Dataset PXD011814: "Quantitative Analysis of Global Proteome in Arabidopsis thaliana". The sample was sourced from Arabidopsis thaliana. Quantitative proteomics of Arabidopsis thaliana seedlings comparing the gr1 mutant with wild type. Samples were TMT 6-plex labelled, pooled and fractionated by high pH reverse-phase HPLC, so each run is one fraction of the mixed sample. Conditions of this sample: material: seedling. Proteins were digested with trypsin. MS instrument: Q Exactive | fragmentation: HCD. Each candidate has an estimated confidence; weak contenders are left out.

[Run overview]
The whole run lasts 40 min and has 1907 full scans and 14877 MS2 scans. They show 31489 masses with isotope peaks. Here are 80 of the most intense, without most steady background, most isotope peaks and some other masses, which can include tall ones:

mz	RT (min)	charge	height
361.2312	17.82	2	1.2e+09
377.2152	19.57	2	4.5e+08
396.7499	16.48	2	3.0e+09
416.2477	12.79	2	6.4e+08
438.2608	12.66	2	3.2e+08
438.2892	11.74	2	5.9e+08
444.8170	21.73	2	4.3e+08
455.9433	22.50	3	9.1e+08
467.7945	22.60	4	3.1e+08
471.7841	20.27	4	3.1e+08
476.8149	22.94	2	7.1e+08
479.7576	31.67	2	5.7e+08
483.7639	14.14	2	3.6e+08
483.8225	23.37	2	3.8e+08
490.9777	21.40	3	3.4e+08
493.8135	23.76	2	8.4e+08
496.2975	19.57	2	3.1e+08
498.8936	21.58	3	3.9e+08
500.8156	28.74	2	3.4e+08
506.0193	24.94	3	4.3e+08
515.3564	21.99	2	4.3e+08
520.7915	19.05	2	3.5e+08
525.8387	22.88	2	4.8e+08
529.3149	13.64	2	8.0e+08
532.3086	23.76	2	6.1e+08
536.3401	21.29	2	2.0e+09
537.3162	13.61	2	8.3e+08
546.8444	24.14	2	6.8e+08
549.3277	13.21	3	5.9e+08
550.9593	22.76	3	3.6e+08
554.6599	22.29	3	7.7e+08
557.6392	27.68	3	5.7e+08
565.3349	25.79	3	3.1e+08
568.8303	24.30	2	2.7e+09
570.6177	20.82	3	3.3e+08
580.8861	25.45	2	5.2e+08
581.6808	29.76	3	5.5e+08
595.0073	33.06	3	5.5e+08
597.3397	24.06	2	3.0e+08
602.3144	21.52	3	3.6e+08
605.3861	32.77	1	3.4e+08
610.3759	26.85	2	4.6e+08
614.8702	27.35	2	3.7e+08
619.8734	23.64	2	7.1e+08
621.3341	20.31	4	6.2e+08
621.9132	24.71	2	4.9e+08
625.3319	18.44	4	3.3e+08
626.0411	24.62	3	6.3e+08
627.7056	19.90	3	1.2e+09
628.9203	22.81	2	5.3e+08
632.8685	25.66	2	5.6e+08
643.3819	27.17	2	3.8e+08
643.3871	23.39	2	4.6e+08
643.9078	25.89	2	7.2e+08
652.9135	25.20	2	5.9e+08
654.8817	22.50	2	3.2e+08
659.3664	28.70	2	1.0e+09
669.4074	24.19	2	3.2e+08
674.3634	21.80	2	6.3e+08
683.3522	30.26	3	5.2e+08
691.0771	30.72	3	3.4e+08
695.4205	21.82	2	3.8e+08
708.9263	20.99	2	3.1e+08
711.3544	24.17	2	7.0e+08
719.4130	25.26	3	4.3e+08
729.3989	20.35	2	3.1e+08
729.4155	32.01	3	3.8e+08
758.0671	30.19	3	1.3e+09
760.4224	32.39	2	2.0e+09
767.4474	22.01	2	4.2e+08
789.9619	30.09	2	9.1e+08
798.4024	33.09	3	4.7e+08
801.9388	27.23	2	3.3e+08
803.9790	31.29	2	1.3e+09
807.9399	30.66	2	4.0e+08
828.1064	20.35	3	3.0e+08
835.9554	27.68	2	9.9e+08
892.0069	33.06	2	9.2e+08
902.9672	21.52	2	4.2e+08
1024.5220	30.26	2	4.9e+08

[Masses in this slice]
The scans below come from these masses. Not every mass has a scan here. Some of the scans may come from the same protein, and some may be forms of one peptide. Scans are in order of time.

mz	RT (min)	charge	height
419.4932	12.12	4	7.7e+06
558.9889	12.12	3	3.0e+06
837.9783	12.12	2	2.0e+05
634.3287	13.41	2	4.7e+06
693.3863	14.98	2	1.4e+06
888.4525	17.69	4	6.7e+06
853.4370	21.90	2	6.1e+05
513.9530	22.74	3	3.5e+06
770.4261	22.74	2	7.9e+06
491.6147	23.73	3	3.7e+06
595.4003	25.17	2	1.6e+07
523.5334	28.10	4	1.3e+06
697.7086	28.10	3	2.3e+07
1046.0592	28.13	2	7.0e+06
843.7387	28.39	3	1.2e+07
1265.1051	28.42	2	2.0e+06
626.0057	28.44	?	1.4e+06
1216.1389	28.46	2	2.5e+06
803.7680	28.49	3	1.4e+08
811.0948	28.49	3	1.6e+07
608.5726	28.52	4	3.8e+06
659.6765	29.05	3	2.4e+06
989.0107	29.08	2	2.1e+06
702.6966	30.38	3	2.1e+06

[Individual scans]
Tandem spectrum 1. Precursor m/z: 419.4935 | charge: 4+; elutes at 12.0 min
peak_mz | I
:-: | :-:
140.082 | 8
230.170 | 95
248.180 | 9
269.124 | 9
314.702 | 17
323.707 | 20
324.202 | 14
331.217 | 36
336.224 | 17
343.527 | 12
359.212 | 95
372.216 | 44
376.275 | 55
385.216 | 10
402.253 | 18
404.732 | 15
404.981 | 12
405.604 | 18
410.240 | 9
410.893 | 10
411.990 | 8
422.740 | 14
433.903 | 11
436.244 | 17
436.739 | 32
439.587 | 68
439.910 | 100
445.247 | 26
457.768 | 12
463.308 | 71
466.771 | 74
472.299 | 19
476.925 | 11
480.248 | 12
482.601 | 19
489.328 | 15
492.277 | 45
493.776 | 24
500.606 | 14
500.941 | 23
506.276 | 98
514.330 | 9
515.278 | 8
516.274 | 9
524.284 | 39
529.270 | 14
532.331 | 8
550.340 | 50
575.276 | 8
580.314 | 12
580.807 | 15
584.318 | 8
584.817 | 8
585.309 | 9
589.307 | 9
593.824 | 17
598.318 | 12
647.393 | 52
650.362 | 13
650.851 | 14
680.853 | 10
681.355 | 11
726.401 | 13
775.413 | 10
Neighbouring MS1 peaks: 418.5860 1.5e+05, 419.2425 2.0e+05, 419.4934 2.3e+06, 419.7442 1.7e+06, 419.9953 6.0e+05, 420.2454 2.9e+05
Fragment matches: 376.28 [y(1) +K[TMT6plex]]; 463.31 [y(2) +S]; 550.34 [y(3) +S]; 647.39 [y(4) +P]; 324.20 [y(4)^2+]; 402.25 [y(5)^2+ +R]; 466.77 [y(6)^2+ +E]; 524.28 [y(7)^2+ +D]; 439.59 [y(9)^3+ +LR]; 359.21 [b(1) +[TMT6plex]-E]; 472.30 [b(2) +L]; 314.70 [b(3)^2+ +R]; 372.22 [b(4)^2+ +D]; 436.74 [b(5)^2+ +E]; 343.53 [b(6)^3+ +R]; 433.90 [b(9)^3+ +PSS]; 532.33 [y(3)-18]; 457.77 [y(6)-18^2+]; 515.28 [y(7)-18^2+]; 593.82 [y(8)-17^2+]; 650.36 [y(9)-17^2+]; 726.40 [b(4)-17]; 506.28 [b(6)-17^2+]; 598.32 [b(8)-17^2+]; 331.22 [a(1)]; 230.17 [cleaved tag]
Likeliest peptide: [TMT6plex]-ELRDERPSSK[TMT6plex] (99%)
Source protein: F9D12.8 protein (F9D12.8, O81493)

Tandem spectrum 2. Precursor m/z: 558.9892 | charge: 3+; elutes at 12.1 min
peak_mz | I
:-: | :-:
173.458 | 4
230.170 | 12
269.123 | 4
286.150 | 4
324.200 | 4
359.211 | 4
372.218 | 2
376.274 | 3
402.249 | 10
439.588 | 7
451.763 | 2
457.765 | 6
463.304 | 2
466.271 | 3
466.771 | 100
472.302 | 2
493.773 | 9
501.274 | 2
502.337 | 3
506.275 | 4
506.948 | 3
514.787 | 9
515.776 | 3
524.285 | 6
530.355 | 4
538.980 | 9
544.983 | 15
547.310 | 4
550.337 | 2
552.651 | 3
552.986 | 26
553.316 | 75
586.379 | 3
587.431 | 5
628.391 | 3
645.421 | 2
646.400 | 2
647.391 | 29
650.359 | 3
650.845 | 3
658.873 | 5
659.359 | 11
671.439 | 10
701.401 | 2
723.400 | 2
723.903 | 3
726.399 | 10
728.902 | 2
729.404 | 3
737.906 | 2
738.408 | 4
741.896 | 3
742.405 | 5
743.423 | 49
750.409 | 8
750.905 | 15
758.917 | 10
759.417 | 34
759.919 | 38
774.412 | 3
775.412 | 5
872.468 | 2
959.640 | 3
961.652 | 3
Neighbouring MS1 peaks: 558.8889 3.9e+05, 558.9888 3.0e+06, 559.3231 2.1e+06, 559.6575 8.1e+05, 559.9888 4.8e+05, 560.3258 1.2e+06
The same neutral mass as scan 1, at another charge and at about the same time. Shared peaks include that scan's y(2), y(3), y(4), y(4)^2+, y(5)^2+, y(6)^2+, y(7)^2+ and y(9)^3+.
Fragment matches: 376.27 [y(1) +K[TMT6plex]]; 463.30 [y(2) +S]; 550.34 [y(3) +S]; 647.39 [y(4) +P]; 324.20 [y(4)^2+]; 402.25 [y(5)^2+ +R]; 466.77 [y(6)^2+ +E]; 524.29 [y(7)^2+ +D]; 658.87 [y(9)^2+ +LR]; 439.59 [y(9)^3+]; 359.21 [b(1) +[TMT6plex]-E]; 472.30 [b(2) +L]; 628.39 [b(3) +R]; 743.42 [b(4) +D]; 372.22 [b(4)^2+]; 872.47 [b(5) +E]; 514.79 [b(6)^2+ +R]; 457.77 [y(6)-18^2+]; 515.78 [y(7)-17^2+]; 726.40 [b(4)-17]; 506.28 [b(6)-17^2+]; 552.99 [precursor-18^3+]; 553.32 [precursor-17^3+]; 286.15 [ER internal]; 230.17 [cleaved tag]
Likeliest peptide: [TMT6plex]-ELRDERPSSK[TMT6plex] (99%)
Source protein: F9D12.8 protein (F9D12.8, O81493)

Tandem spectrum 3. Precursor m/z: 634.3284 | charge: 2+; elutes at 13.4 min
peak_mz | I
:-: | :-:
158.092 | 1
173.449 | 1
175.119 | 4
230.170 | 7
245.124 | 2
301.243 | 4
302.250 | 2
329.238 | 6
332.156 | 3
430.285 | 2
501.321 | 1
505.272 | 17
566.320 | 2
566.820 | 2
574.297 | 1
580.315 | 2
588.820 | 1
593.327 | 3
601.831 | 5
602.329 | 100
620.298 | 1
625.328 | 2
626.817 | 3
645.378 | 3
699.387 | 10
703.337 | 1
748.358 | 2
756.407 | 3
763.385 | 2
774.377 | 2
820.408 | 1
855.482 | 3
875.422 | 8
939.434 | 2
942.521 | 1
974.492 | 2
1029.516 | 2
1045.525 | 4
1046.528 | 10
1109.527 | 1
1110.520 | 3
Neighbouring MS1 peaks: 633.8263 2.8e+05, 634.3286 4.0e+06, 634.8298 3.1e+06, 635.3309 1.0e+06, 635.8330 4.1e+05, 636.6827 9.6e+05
Fragment matches: 175.12 [y(1) +R]; 505.27 [y(5)]; 620.30 [y(6) +D]; 329.24 [b(1) +[TMT6plex]-V]; 430.29 [b(2) +T]; 501.32 [b(3) +A]; 763.39 [b(5) +M[Oxidation]D]; 820.41 [b(6) +G]; 158.09 [y(1)-17]; 245.12 [y(2)-17]; 332.16 [y(3)-17]; 703.34 [y(7)-64]; 774.38 [y(8)-64]; 875.42 [y(9)-64]; 699.39 [b(5)-64]; 756.41 [b(6)-64]; 855.48 [b(7)-64]; 301.24 [a(1)]; 602.33 [precursor-64^2+]; 625.33 [precursor-18^2+]; 230.17 [cleaved tag]
Likeliest peptide: [TMT6plex]-VTAM[Oxidation]DGVSSR (99%)
Source protein: Adenylosuccinate lyase (At4g18440, Q8RY94)

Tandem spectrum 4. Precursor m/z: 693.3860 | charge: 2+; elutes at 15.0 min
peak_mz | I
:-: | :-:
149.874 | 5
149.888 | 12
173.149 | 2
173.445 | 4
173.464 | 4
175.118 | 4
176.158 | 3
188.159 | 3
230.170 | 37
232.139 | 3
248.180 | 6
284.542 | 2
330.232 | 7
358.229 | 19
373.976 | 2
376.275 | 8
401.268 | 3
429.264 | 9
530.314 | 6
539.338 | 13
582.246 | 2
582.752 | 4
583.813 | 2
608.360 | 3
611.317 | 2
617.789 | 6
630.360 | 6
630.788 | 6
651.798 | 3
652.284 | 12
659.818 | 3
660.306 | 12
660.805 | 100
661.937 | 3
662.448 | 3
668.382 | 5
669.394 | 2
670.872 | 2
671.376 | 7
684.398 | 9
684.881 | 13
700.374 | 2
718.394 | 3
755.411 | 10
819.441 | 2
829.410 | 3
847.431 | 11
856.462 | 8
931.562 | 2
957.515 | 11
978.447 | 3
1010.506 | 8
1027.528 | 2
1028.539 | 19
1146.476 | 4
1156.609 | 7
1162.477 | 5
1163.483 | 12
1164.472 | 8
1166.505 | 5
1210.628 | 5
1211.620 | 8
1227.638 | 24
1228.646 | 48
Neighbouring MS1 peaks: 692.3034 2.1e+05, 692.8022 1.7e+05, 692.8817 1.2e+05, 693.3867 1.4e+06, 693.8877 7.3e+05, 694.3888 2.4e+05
Fragment matches: 376.28 [y(1) +K[TMT6plex]]; 539.34 [y(2) +Y]; 668.38 [y(3) +E]; 755.41 [y(4) +S]; 856.46 [y(5) +T]; 957.52 [y(6) +T]; 1028.54 [y(7) +A]; 358.23 [b(1) +[TMT6plex]-Q]; 429.26 [b(2) +A]; 530.31 [b(3) +T]; 718.39 [b(5) +TS]; 847.43 [b(6) +E]; 1010.51 [b(7) +Y]; 700.37 [b(5)-18]; 330.23 [a(1)]; 401.27 [a(2)]; 819.44 [a(6)]; 684.88 [precursor-17^2+]; 230.17 [cleaved tag]
Likeliest peptide: [TMT6plex]-QATTSEYK[TMT6plex] (99%)
Source protein: Serine hydroxymethyltransferase 1, mitochondrial (SHM1, Q9SZJ5)

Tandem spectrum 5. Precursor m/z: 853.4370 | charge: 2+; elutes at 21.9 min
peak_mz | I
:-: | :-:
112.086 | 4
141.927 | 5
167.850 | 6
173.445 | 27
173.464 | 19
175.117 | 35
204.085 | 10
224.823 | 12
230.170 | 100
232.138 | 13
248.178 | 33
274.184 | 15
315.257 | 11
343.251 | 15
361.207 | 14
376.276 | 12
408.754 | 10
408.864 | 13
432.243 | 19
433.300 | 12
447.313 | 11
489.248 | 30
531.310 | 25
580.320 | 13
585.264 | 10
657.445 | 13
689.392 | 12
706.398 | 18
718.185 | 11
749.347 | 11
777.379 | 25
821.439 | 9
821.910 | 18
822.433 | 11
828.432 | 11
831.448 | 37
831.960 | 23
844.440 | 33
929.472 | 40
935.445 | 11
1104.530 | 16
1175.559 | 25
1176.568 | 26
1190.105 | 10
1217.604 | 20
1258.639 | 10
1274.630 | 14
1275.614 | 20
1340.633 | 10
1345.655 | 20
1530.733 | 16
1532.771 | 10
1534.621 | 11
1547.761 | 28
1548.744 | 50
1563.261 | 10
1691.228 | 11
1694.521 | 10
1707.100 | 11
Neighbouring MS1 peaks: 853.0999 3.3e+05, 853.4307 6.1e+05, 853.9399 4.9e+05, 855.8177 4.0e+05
Fragment matches: 175.12 [y(1) +R]; 232.14 [y(2) +G]; 929.47 [y(9)]; 361.21 [b(1) +[TMT6plex]-M]; 432.24 [b(2) +A]; 531.31 [b(3) +V]; 777.38 [b(5) +MD]; 1104.53 [b(8) +QQA]; 1175.56 [b(9) +A]; 1274.63 [b(10) +V]; 1345.66 [b(11) +A]; 112.09 [imm. R-17]; 230.17 [cleaved tag]; 1176.57 [b(9) 13C]
Likeliest peptide: [TMT6plex]-MAVMDQQAAVAEGR (90%)
Source protein: hypothetical protein (AT9943_LOCUS1053, A0A7G2DS91)

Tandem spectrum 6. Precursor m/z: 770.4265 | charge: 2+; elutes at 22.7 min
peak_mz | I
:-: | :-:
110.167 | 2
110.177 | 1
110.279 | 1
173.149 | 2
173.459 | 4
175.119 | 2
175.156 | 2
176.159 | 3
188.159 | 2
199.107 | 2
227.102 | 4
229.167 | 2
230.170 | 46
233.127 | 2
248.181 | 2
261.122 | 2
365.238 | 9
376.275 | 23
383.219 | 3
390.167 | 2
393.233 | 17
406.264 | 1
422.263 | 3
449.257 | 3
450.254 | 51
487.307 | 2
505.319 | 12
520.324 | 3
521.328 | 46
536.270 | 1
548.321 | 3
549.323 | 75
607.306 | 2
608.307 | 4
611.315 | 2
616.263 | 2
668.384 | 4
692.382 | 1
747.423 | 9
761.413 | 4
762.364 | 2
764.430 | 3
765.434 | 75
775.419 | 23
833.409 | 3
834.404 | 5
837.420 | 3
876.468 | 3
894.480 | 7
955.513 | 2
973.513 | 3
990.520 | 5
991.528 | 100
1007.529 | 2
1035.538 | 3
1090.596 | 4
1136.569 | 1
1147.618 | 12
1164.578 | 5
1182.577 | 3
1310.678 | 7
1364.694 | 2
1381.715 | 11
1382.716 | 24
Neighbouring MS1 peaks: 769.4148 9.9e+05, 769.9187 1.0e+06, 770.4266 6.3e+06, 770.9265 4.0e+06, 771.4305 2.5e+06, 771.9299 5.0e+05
Fragment matches: 376.28 [y(1) +K[TMT6plex]]; 505.32 [y(2) +E]; 668.38 [y(3) +Y]; 765.43 [y(4) +P]; 383.22 [y(4)^2+]; 894.48 [y(5) +E]; 991.53 [y(6) +P]; 1090.60 [y(7) +V]; 1147.62 [y(8) +G]; 393.23 [b(1) +[TMT6plex]-Y]; 450.25 [b(2) +G]; 549.32 [b(3) +V]; 775.42 [b(5) +PE]; 1035.54 [b(7) +PY]; 1164.58 [b(8) +E]; 487.31 [y(2)-18]; 747.42 [y(4)-18]; 876.47 [y(5)-18]; 973.51 [y(6)-18]; 365.24 [a(1)]; 422.26 [a(2)]; 521.33 [a(3)]; 761.41 [precursor-18^2+]; 199.11 [PE-28 internal]; 227.10 [PE internal]; 233.13 [PY-28 internal]; 261.12 [PY internal]; 390.17 [EPY internal]; 616.26 [PEPYE internal]; 230.17 [cleaved tag]
Likeliest peptide: [TMT6plex]-YGVPEPYEK[TMT6plex] (99%)
Source protein: Adenylosuccinate lyase (At4g18440, Q8RY94)

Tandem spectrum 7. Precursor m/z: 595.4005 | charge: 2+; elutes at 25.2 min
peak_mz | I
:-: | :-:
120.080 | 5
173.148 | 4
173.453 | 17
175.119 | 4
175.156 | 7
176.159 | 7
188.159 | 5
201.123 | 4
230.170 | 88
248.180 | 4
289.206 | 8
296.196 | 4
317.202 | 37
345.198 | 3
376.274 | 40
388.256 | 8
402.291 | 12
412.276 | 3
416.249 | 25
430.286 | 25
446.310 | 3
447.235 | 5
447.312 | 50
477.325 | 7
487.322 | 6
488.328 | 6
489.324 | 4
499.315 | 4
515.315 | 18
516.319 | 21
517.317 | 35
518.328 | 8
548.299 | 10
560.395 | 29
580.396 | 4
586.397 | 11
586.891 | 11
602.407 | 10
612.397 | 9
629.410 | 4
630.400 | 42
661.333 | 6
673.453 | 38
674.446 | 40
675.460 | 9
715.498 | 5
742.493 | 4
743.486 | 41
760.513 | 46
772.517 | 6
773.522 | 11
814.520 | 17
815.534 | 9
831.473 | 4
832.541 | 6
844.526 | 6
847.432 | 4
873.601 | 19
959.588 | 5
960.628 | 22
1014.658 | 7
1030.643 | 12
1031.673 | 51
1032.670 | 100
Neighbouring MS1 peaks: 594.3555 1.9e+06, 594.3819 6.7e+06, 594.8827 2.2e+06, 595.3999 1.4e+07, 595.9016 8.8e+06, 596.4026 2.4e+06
Fragment matches: 376.27 [y(1) +K[TMT6plex]]; 447.31 [y(2) +A]; 560.40 [y(3) +I]; 760.51 [y(5) +SL]; 873.60 [y(6) +I]; 317.20 [b(1) +[TMT6plex]-S]; 430.29 [b(2) +I]; 517.32 [b(3) +S]; 630.40 [b(4) +L]; 743.49 [b(5) +I]; 814.52 [b(6) +A]; 742.49 [y(5)-18]; 412.28 [b(2)-18]; 612.40 [b(4)-18]; 289.21 [a(1)]; 402.29 [a(2)]; 489.32 [a(3)]; 602.41 [a(4)]; 586.40 [precursor-18^2+]; 586.89 [precursor-17^2+]; 201.12 [IS internal]; 230.17 [cleaved tag]
Likeliest peptide: [TMT6plex]-SISLIAK[TMT6plex] (99%)
Source protein: Adenylosuccinate lyase (At4g18440, Q8RY94)

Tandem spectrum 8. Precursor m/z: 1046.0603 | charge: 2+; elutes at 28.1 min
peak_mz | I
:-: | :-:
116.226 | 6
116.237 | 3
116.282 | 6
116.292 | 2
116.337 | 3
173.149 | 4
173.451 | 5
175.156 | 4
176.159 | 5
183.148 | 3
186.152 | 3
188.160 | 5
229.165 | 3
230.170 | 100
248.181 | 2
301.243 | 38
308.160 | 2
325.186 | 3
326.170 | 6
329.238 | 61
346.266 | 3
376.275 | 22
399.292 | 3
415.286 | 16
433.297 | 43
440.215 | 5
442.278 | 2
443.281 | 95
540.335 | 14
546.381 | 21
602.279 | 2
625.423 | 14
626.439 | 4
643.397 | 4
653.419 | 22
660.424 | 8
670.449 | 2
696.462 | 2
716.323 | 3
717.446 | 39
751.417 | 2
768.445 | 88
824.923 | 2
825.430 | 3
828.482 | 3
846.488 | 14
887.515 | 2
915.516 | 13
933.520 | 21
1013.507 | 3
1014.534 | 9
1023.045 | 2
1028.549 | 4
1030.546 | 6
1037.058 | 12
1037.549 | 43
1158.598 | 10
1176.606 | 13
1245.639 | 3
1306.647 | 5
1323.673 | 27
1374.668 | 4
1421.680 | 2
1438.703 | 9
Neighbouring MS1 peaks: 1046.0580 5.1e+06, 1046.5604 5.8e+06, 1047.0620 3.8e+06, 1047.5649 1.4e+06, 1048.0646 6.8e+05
Fragment matches: 376.28 [y(1) +K[TMT6plex]]; 433.30 [y(2) +G]; 546.38 [y(3) +L]; 660.42 [y(4) +N]; 717.45 [y(5) +G]; 846.49 [y(6) +E]; 933.52 [y(7) +S]; 1176.61 [y(9) +EN]; 1323.67 [y(10) +F]; 1438.70 [y(11) +D]; 824.92 [y(13)^2+ +PI]; 329.24 [b(1) +[TMT6plex]-V]; 443.28 [b(2) +N]; 540.34 [b(3) +P]; 653.42 [b(4) +I]; 768.45 [b(5) +D]; 915.52 [b(6) +F]; 1158.60 [b(8) +EN]; 1245.64 [b(9) +S]; 1374.67 [b(10) +E]; 643.40 [y(4)-17]; 828.48 [y(6)-18]; 1030.55 [y(8)-17]; 1306.65 [y(10)-17]; 1421.68 [y(11)-17]; 751.42 [b(5)-17]; 301.24 [a(1)]; 415.29 [a(2)]; 625.42 [a(4)]; 887.52 [a(6)]; 1037.06 [precursor-18^2+]; 1037.55 [precursor-17^2+]; 325.19 [NPI internal]; 326.17 [PID internal]; 440.22 [NPID internal]; 602.28 [PIDFE internal]; 716.32 [PIDFEN internal]; 230.17 [cleaved tag]; 825.43 [y(13)^2+ 13C]
Likeliest peptide: [TMT6plex]-VNPIDFENSEGNLGK[TMT6plex] (99%)
Source protein: Adenylosuccinate lyase (At4g18440, Q8RY94)

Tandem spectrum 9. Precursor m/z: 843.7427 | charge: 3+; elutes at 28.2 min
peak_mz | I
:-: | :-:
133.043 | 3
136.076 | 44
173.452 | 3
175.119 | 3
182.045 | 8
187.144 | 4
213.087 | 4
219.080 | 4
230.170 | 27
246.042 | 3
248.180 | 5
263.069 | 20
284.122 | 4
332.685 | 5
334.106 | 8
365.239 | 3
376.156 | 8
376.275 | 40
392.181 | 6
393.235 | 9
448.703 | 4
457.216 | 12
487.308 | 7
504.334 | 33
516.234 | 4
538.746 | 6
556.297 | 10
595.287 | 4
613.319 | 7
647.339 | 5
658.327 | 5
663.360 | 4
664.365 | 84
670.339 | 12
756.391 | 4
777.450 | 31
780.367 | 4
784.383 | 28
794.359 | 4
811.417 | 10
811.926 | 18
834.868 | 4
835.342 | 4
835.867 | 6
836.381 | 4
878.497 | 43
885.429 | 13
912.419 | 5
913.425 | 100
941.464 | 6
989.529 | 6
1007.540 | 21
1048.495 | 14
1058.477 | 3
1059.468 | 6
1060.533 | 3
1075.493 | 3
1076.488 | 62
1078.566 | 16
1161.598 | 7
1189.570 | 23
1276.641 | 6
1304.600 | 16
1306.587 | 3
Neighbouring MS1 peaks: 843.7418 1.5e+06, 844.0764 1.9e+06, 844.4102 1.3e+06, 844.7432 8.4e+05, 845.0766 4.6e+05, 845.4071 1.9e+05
Fragment matches: 376.28 [y(1) +K[TMT6plex]]; 504.33 [y(2) +Q]; 664.37 [y(3) +C[Carbamidomethyl]]; 332.69 [y(3)^2+]; 777.45 [y(4) +L]; 878.50 [y(5) +T]; 1007.54 [y(6) +E]; 1078.57 [y(7) +A]; 393.24 [b(1) +[TMT6plex]-Y]; 556.30 [b(2) +Y]; 613.32 [b(3) +G]; 670.34 [b(4) +G]; 784.38 [b(5) +N]; 913.43 [b(6) +E]; 1076.49 [b(7) +Y]; 1189.57 [b(8) +I]; 1304.60 [b(9) +D]; 487.31 [y(2)-17]; 647.34 [y(3)-17]; 989.53 [y(6)-18]; 1276.64 [y(9)-64]; 1058.48 [b(7)-18]; 1059.47 [b(7)-17]; 365.24 [a(1)]; 756.39 [a(5)]; 885.43 [a(6)]; 1048.50 [a(7)]; 219.08 [M[Oxidation]A internal]; 263.07 [DM[Oxidation] internal]; 334.11 [DM[Oxidation]A internal]; 376.16 [IDM[Oxidation] internal]; 392.18 [YID internal]; 133.04 [imm. C(cam)]; 136.08 [imm. Y]; 230.17 [cleaved tag]
Likeliest peptide: [TMT6plex]-YYGGNEYIDM[Oxidation]AETLC[Carbamidomethyl]QK[TMT6plex] (99%)
Source protein: Serine hydroxymethyltransferase 1, mitochondrial (SHM1, Q9SZJ5) (or a close relative)

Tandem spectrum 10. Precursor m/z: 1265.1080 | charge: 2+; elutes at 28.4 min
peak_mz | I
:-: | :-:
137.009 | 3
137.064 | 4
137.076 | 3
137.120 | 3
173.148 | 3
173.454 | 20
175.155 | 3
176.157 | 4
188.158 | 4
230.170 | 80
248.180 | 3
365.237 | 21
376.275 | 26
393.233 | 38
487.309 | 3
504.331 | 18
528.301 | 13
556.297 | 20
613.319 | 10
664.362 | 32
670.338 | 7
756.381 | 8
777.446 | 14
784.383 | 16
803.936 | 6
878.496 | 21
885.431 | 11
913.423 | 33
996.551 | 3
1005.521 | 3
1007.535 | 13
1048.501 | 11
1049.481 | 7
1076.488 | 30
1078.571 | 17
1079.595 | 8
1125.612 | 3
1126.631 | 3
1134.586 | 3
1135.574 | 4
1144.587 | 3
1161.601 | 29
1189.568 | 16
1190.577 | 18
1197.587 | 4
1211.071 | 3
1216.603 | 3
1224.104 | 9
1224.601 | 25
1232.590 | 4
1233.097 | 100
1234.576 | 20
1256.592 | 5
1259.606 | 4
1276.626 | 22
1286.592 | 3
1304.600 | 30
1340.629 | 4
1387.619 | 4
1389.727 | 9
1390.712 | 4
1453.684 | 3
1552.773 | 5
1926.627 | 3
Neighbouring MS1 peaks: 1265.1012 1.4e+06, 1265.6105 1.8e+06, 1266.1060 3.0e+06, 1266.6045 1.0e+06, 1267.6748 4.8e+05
Same neutral mass as scan 9, in a different charge state and at about the same time. Shared peaks include scan 9's b(9), y(1), y(2), y(3), y(4), y(5), y(6) and y(7).
Fragment matches: 376.28 [y(1) +K[TMT6plex]]; 504.33 [y(2) +Q]; 664.36 [y(3) +C[Carbamidomethyl]]; 777.45 [y(4) +L]; 878.50 [y(5) +T]; 1007.54 [y(6) +E]; 1078.57 [y(7) +A]; 1340.63 [y(9) +DM[Oxidation]]; 393.23 [b(1) +[TMT6plex]-Y]; 556.30 [b(2) +Y]; 613.32 [b(3) +G]; 670.34 [b(4) +G]; 784.38 [b(5) +N]; 913.42 [b(6) +E]; 1076.49 [b(7) +Y]; 1189.57 [b(8) +I]; 1304.60 [b(9) +D]; 487.31 [y(2)-17]; 1389.73 [y(10)-64]; 1552.77 [y(11)-64]; 1286.59 [b(9)-18]; 365.24 [a(1)]; 528.30 [a(2)]; 756.38 [a(5)]; 885.43 [a(6)]; 1233.10 [precursor-64^2+]; 1256.59 [precursor-17^2+]; 230.17 [cleaved tag]; 1190.58 [b(8) 13C]
Likeliest peptide: [TMT6plex]-YYGGNEYIDM[Oxidation]AETLC[Carbamidomethyl]QK[TMT6plex] (99%)
Source protein: Serine hydroxymethyltransferase 1, mitochondrial (SHM1, Q9SZJ5) (or a close relative)

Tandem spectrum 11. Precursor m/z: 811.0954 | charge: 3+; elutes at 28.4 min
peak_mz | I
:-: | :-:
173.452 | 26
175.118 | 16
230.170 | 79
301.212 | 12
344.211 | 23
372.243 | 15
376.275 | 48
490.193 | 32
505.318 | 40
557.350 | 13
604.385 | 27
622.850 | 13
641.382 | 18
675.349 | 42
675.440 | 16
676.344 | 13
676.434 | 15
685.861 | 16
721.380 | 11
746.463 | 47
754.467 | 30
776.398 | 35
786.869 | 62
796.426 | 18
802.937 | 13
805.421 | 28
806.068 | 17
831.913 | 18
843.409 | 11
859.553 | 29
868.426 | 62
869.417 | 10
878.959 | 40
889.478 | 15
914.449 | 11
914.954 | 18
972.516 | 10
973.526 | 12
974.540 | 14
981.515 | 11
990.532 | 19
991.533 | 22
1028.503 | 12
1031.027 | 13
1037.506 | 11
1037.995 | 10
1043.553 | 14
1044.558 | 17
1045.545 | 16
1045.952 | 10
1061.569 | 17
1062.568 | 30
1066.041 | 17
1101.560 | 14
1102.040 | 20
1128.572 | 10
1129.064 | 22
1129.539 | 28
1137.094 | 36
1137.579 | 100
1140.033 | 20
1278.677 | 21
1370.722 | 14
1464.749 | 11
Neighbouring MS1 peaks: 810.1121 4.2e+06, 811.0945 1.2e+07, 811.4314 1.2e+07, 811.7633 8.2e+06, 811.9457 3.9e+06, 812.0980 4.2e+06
Fragment matches: 376.28 [y(1) +K[TMT6plex]]; 505.32 [y(2) +E]; 604.39 [y(3) +V]; 746.46 [y(5) +AA]; 859.55 [y(6) +I]; 1370.72 [y(10)]; 685.86 [y(10)^2+]; 721.38 [y(11)^2+ +A]; 878.96 [y(14)^2+ +TLT]; 1066.04 [y(18)^2+]; 301.21 [b(1) +[TMT6plex]-A]; 372.24 [b(2) +A]; 675.35 [b(5) +TSD]; 776.40 [b(6) +T]; 889.48 [b(7) +L]; 990.53 [b(8) +T]; 1061.57 [b(9) +A]; 972.52 [b(8)-18]; 1043.55 [b(9)-18]; 805.42 [precursor-17^3+]; 230.17 [cleaved tag]; 973.53 [b(8)-18 13C]; 991.53 [b(8) 13C]; 1044.56 [b(9)-18 13C]
Likeliest peptide: [TMT6plex]-AATSDTLTAPYNDIAAVEK[TMT6plex] + a sodium ion in place of a proton (+21.982 Da) (site open) (90%)
Source protein: Glutamate-1-semialdehyde 2,1-aminomutase 2, chloroplastic (GSA2, Q42522)

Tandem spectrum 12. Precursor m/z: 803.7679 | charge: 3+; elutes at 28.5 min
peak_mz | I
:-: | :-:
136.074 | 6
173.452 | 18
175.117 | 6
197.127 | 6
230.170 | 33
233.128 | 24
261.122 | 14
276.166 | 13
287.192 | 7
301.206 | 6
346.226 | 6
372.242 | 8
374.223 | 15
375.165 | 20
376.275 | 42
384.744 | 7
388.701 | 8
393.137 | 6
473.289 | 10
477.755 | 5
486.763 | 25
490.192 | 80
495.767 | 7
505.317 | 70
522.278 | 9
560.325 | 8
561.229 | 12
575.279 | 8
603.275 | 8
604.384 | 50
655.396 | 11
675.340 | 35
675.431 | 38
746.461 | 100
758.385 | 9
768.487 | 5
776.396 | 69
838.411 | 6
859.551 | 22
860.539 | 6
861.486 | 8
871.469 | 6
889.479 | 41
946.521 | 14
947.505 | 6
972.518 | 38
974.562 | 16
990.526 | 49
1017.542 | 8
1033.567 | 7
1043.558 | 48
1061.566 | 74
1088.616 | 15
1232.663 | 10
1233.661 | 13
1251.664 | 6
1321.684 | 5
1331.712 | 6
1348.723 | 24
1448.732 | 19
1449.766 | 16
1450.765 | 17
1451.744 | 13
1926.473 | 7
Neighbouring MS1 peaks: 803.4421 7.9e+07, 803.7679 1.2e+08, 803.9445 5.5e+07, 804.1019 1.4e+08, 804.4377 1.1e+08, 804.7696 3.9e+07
Relative to scan 11, the neutral mass is about 21.98 Da lighter. Recurring here: scan 11's b(7), b(8), b(9), y(1), y(2), y(3), y(5) and y(6). Moved by the same mass: that scan's y(10) to 1348.72.
Fragment matches: 376.28 [y(1) +K[TMT6plex]]; 505.32 [y(2) +E]; 604.38 [y(3) +V]; 675.43 [y(4) +A]; 746.46 [y(5) +A]; 859.55 [y(6) +I]; 974.56 [y(7) +D]; 1088.62 [y(8) +N]; 1251.66 [y(9) +Y]; 1348.72 [y(10) +P]; 301.21 [b(1) +[TMT6plex]-A]; 372.24 [b(2) +A]; 473.29 [b(3) +T]; 560.33 [b(4) +S]; 675.34 [b(5) +D]; 776.40 [b(6) +T]; 889.48 [b(7) +L]; 990.53 [b(8) +T]; 1061.57 [b(9) +A]; 1321.68 [b(11) +PY]; 1233.66 [y(9)-18]; 1331.71 [y(10)-17]; 758.39 [b(6)-18]; 871.47 [b(7)-18]; 972.52 [b(8)-18]; 1043.56 [b(9)-18]; 861.49 [a(7)]; 1033.57 [a(9)]; 233.13 [PY-28 internal]; 261.12 [PY internal]; 375.17 [PYN internal]; 393.14 [YND internal]; 490.19 [PYND internal]; 603.28 [PYNDI internal]; 136.07 [imm. Y]; 230.17 [cleaved tag]
Likeliest peptide: [TMT6plex]-AATSDTLTAPYNDIAAVEK[TMT6plex] (99%)
Source protein: Glutamate-1-semialdehyde 2,1-aminomutase 2, chloroplastic (GSA2, Q42522)

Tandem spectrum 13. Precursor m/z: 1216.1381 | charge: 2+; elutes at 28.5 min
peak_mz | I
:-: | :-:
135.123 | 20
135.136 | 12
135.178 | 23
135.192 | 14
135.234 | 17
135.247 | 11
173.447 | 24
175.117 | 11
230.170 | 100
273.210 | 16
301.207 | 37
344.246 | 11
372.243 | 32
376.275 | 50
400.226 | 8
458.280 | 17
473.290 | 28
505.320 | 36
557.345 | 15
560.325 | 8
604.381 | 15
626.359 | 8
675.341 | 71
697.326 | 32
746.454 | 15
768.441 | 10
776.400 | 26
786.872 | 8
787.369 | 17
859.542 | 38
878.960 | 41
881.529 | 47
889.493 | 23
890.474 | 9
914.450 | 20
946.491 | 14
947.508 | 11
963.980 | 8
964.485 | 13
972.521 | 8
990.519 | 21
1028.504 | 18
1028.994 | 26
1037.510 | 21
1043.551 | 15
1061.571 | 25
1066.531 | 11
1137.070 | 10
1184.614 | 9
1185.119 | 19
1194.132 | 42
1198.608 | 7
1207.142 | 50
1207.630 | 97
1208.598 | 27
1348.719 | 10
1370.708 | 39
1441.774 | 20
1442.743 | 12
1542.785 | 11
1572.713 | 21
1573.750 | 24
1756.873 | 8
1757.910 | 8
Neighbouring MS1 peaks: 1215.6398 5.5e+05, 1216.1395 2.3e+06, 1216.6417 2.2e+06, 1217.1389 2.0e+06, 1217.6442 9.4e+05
Same neutral mass as scan 11, in a different charge state and at about the same time. Shared peaks include scan 11's b(9), y(1), y(2), y(3), y(5), y(6), y(10) and y(14)^2+.
Fragment matches: 376.28 [y(1) +K[TMT6plex]]; 505.32 [y(2) +E]; 604.38 [y(3) +V]; 746.45 [y(5) +AA]; 859.54 [y(6) +I]; 1370.71 [y(10)]; 1441.77 [y(11) +A]; 1542.79 [y(12) +T]; 878.96 [y(14)^2+ +TL]; 301.21 [b(1) +[TMT6plex]-A]; 372.24 [b(2) +A]; 473.29 [b(3) +T]; 560.33 [b(4) +S]; 675.34 [b(5) +D]; 776.40 [b(6) +T]; 889.49 [b(7) +L]; 990.52 [b(8) +T]; 1061.57 [b(9) +A]; 1572.71 [b(13)]; 1756.87 [b(15) +IA]; 972.52 [b(8)-18]; 1043.55 [b(9)-18]; 273.21 [a(1)]; 344.25 [a(2)]; 1207.14 [precursor-18^2+]; 1207.63 [precursor-17^2+]; 230.17 [cleaved tag]
Likeliest peptide: [TMT6plex]-AATSDTLTAPYNDIAAVEK[TMT6plex] with a sodium ion in place of a proton (+21.982 Da); the site is not settled (90%)
Source protein: Glutamate-1-semialdehyde 2,1-aminomutase 2, chloroplastic (GSA2, Q42522)

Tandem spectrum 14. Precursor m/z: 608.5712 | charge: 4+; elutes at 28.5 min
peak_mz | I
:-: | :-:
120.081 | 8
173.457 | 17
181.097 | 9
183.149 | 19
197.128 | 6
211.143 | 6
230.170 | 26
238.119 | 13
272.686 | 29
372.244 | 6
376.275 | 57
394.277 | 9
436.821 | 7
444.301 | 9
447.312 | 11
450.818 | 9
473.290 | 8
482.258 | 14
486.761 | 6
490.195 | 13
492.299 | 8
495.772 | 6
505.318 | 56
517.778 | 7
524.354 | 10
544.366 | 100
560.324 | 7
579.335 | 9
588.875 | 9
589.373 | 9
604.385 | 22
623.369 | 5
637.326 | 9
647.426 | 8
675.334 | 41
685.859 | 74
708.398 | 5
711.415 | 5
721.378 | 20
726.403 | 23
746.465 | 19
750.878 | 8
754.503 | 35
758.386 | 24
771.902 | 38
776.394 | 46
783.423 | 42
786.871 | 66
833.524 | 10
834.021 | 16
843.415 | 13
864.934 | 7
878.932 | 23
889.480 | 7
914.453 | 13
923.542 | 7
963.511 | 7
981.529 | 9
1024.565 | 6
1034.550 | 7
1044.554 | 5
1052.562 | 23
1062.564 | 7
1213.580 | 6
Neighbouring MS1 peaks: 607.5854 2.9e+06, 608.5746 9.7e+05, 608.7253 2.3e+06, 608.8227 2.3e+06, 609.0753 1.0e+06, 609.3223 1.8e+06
The same neutral mass as scan 13, in a different charge state and at about the same time. Recurring here: that scan's b(3), b(4), b(6), b(7), y(1), y(2), y(3) and y(5).
Fragment matches: 376.28 [y(1) +K[TMT6plex]]; 505.32 [y(2) +E]; 604.39 [y(3) +V]; 746.47 [y(5) +AA]; 637.33 [y(9)^2+]; 685.86 [y(10)^2+ +P]; 721.38 [y(11)^2+ +A]; 771.90 [y(12)^2+ +T]; 372.24 [b(2) +[TMT6plex]-AA]; 473.29 [b(3) +T]; 560.32 [b(4) +S]; 776.39 [b(6) +DT]; 889.48 [b(7) +L]; 758.39 [b(6)-18]; 230.17 [cleaved tag]
Likeliest peptide: [TMT6plex]-AATSDTLTAPYNDIAAVEK[TMT6plex] plus a sodium ion in place of a proton (+21.982 Da), site not determined (90%)
Source protein: Glutamate-1-semialdehyde 2,1-aminomutase 2, chloroplastic (GSA2, Q42522)

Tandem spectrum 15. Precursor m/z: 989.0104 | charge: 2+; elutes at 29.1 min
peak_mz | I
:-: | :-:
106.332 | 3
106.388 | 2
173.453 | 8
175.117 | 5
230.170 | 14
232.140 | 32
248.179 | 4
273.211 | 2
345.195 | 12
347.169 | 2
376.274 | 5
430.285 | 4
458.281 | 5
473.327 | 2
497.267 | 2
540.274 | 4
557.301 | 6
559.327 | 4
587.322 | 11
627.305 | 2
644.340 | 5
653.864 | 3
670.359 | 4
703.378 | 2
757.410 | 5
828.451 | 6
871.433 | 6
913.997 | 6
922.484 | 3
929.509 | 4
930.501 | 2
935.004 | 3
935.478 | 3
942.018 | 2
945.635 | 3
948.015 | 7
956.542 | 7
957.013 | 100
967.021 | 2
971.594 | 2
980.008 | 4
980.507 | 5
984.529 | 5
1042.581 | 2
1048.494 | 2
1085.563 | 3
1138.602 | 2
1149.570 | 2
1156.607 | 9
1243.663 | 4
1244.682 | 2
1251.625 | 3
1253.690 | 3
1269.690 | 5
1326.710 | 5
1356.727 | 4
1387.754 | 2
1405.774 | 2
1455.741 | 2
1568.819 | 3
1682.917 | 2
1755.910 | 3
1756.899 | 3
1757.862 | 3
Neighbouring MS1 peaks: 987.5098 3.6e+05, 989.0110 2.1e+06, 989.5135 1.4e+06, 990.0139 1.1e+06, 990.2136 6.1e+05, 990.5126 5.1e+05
Fragment matches: 175.12 [y(1) +R]; 232.14 [y(2) +G]; 347.17 [y(3) +D]; 557.30 [y(5) +PL]; 644.34 [y(6) +S]; 757.41 [y(7) +L]; 828.45 [y(8) +A]; 929.51 [y(9) +T]; 1042.58 [y(10) +L]; 1243.66 [y(12) +SN]; 345.20 [b(1) +[TMT6plex]-D]; 458.28 [b(2) +L]; 587.32 [b(3) +E]; 1149.57 [b(8)]; 540.27 [y(5)-17]; 627.31 [y(6)-17]; 1138.60 [y(11)-18]; 1455.74 [y(14)-64]; 1568.82 [y(15)-64]; 670.36 [b(4)-64]; 871.43 [b(6)-64]; 1085.56 [b(8)-64]; 1156.61 [b(9)-64]; 1269.69 [b(10)-64]; 430.29 [a(2)]; 559.33 [a(3)]; 957.01 [precursor-64^2+]; 980.01 [precursor-18^2+]; 980.51 [precursor-17^2+]; 230.17 [cleaved tag]
Likeliest peptide: [TMT6plex]-DLEM[Oxidation]SNLTALSPLDGR (99%)
Source protein: Adenylosuccinate lyase (At4g18440, Q8RY94)

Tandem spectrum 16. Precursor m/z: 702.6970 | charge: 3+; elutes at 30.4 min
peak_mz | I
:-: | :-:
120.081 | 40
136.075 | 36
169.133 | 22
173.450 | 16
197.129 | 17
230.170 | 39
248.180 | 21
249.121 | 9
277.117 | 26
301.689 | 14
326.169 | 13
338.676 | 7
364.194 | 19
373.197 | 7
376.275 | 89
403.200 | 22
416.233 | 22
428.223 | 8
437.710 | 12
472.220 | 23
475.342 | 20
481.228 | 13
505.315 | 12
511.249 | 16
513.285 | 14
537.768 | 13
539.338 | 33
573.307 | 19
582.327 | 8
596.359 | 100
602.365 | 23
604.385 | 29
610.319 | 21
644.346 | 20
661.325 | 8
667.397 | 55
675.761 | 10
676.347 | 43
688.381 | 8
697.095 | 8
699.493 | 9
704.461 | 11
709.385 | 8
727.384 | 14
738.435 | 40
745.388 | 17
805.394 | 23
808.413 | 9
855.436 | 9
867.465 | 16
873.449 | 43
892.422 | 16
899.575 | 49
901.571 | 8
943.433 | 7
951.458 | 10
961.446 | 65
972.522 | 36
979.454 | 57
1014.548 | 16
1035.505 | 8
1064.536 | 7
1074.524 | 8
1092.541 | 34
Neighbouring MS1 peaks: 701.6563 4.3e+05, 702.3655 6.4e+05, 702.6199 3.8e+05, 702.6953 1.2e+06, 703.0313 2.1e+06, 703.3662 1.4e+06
Fragment matches: 376.28 [y(1) +K[TMT6plex]]; 539.34 [y(2) +Y]; 596.36 [y(3) +G]; 667.40 [y(4) +A]; 738.44 [y(5) +A]; 1014.55 [y(7) +FE]; 416.23 [b(2) +[TMT6plex]-GE]; 513.29 [b(3) +P]; 676.35 [b(4) +Y]; 805.39 [b(5) +E]; 892.42 [b(6) +S]; 979.45 [b(7) +S]; 1092.54 [b(8) +I]; 961.45 [b(7)-18]; 1074.52 [b(8)-18]; 951.46 [a(7)]; 249.12 [FE-28 internal]; 277.12 [FE internal]; 120.08 [imm. F]; 136.08 [imm. Y]; 230.17 [cleaved tag]
Likeliest peptide: [TMT6plex]-GEPYESSIFEAAGYK[TMT6plex] (99%)
Source protein: F9D12.8 protein (F9D12.8, O81493)

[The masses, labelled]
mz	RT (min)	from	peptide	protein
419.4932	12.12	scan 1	[TMT6plex]-ELRDERPSSK[TMT6plex]	F9D12.8
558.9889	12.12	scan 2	[TMT6plex]-ELRDERPSSK[TMT6plex]	F9D12.8
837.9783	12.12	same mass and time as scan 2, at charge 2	[TMT6plex]-ELRDERPSSK[TMT6plex]	F9D12.8
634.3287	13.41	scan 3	[TMT6plex]-VTAM[Oxidation]DGVSSR	Adenylosuccinate lyase (Q8RY94)
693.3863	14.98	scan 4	[TMT6plex]-QATTSEYK[TMT6plex]	SHM1
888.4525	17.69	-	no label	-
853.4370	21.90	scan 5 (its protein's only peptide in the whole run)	[TMT6plex]-MAVMDQQAAVAEGR	hypothetical protein (A0A7G2DS91) (rests on one peptide)
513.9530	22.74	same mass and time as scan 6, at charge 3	[TMT6plex]-YGVPEPYEK[TMT6plex]	Adenylosuccinate lyase (Q8RY94)
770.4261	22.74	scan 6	[TMT6plex]-YGVPEPYEK[TMT6plex]	Adenylosuccinate lyase (Q8RY94)
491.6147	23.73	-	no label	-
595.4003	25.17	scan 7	[TMT6plex]-SISLIAK[TMT6plex]	Adenylosuccinate lyase (Q8RY94)
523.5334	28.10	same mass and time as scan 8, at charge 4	[TMT6plex]-VNPIDFENSEGNLGK[TMT6plex]	Adenylosuccinate lyase (Q8RY94)
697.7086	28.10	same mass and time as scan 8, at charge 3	[TMT6plex]-VNPIDFENSEGNLGK[TMT6plex]	Adenylosuccinate lyase (Q8RY94)
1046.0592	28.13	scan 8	[TMT6plex]-VNPIDFENSEGNLGK[TMT6plex]	Adenylosuccinate lyase (Q8RY94)
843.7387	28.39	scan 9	[TMT6plex]-YYGGNEYIDM[Oxidation]AETLC[Carbamidomethyl]QK[TMT6plex]	SHM1 (or a close relative)
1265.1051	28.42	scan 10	[TMT6plex]-YYGGNEYIDM[Oxidation]AETLC[Carbamidomethyl]QK[TMT6plex]	SHM1 (or a close relative)
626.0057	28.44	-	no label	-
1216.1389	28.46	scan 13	[TMT6plex]-AATSDTLTAPYNDIAAVEK[TMT6plex], carrying a sodium ion in place of a proton (+21.982 Da) at an undetermined site	GSA2
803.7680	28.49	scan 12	[TMT6plex]-AATSDTLTAPYNDIAAVEK[TMT6plex]	GSA2
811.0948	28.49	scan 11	[TMT6plex]-AATSDTLTAPYNDIAAVEK[TMT6plex] with a sodium ion in place of a proton (+21.982 Da); the site is not settled	GSA2
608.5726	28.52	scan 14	[TMT6plex]-AATSDTLTAPYNDIAAVEK[TMT6plex] with a sodium ion in place of a proton (+21.982 Da); the site is not settled	GSA2
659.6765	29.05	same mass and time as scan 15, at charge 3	[TMT6plex]-DLEM[Oxidation]SNLTALSPLDGR	Adenylosuccinate lyase (Q8RY94)
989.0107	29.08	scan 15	[TMT6plex]-DLEM[Oxidation]SNLTALSPLDGR	Adenylosuccinate lyase (Q8RY94)
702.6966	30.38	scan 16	[TMT6plex]-GEPYESSIFEAAGYK[TMT6plex]	F9D12.8

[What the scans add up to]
- Scans 1, 2 and 16: 2 peptides of F9D12.8 protein (F9D12.8, O81493). These scans cover residues 54-63 and 77-91 of its 351 residues.
- Scans 3, 6, 7, 8 and 15: 5 peptides of Adenylosuccinate lyase (At4g18440, Q8RY94). These scans cover residues 63-88, 226-232, 375-389 and 469-477 of its 536 residues.
- Scans 4, 9 and 10: 2 peptides of Serine hydroxymethyltransferase 1, mitochondrial (SHM1, Q9SZJ5). These scans cover residues 111-127 and 346-353 of its 517 residues. 1 of the peptides could also come from a close relative.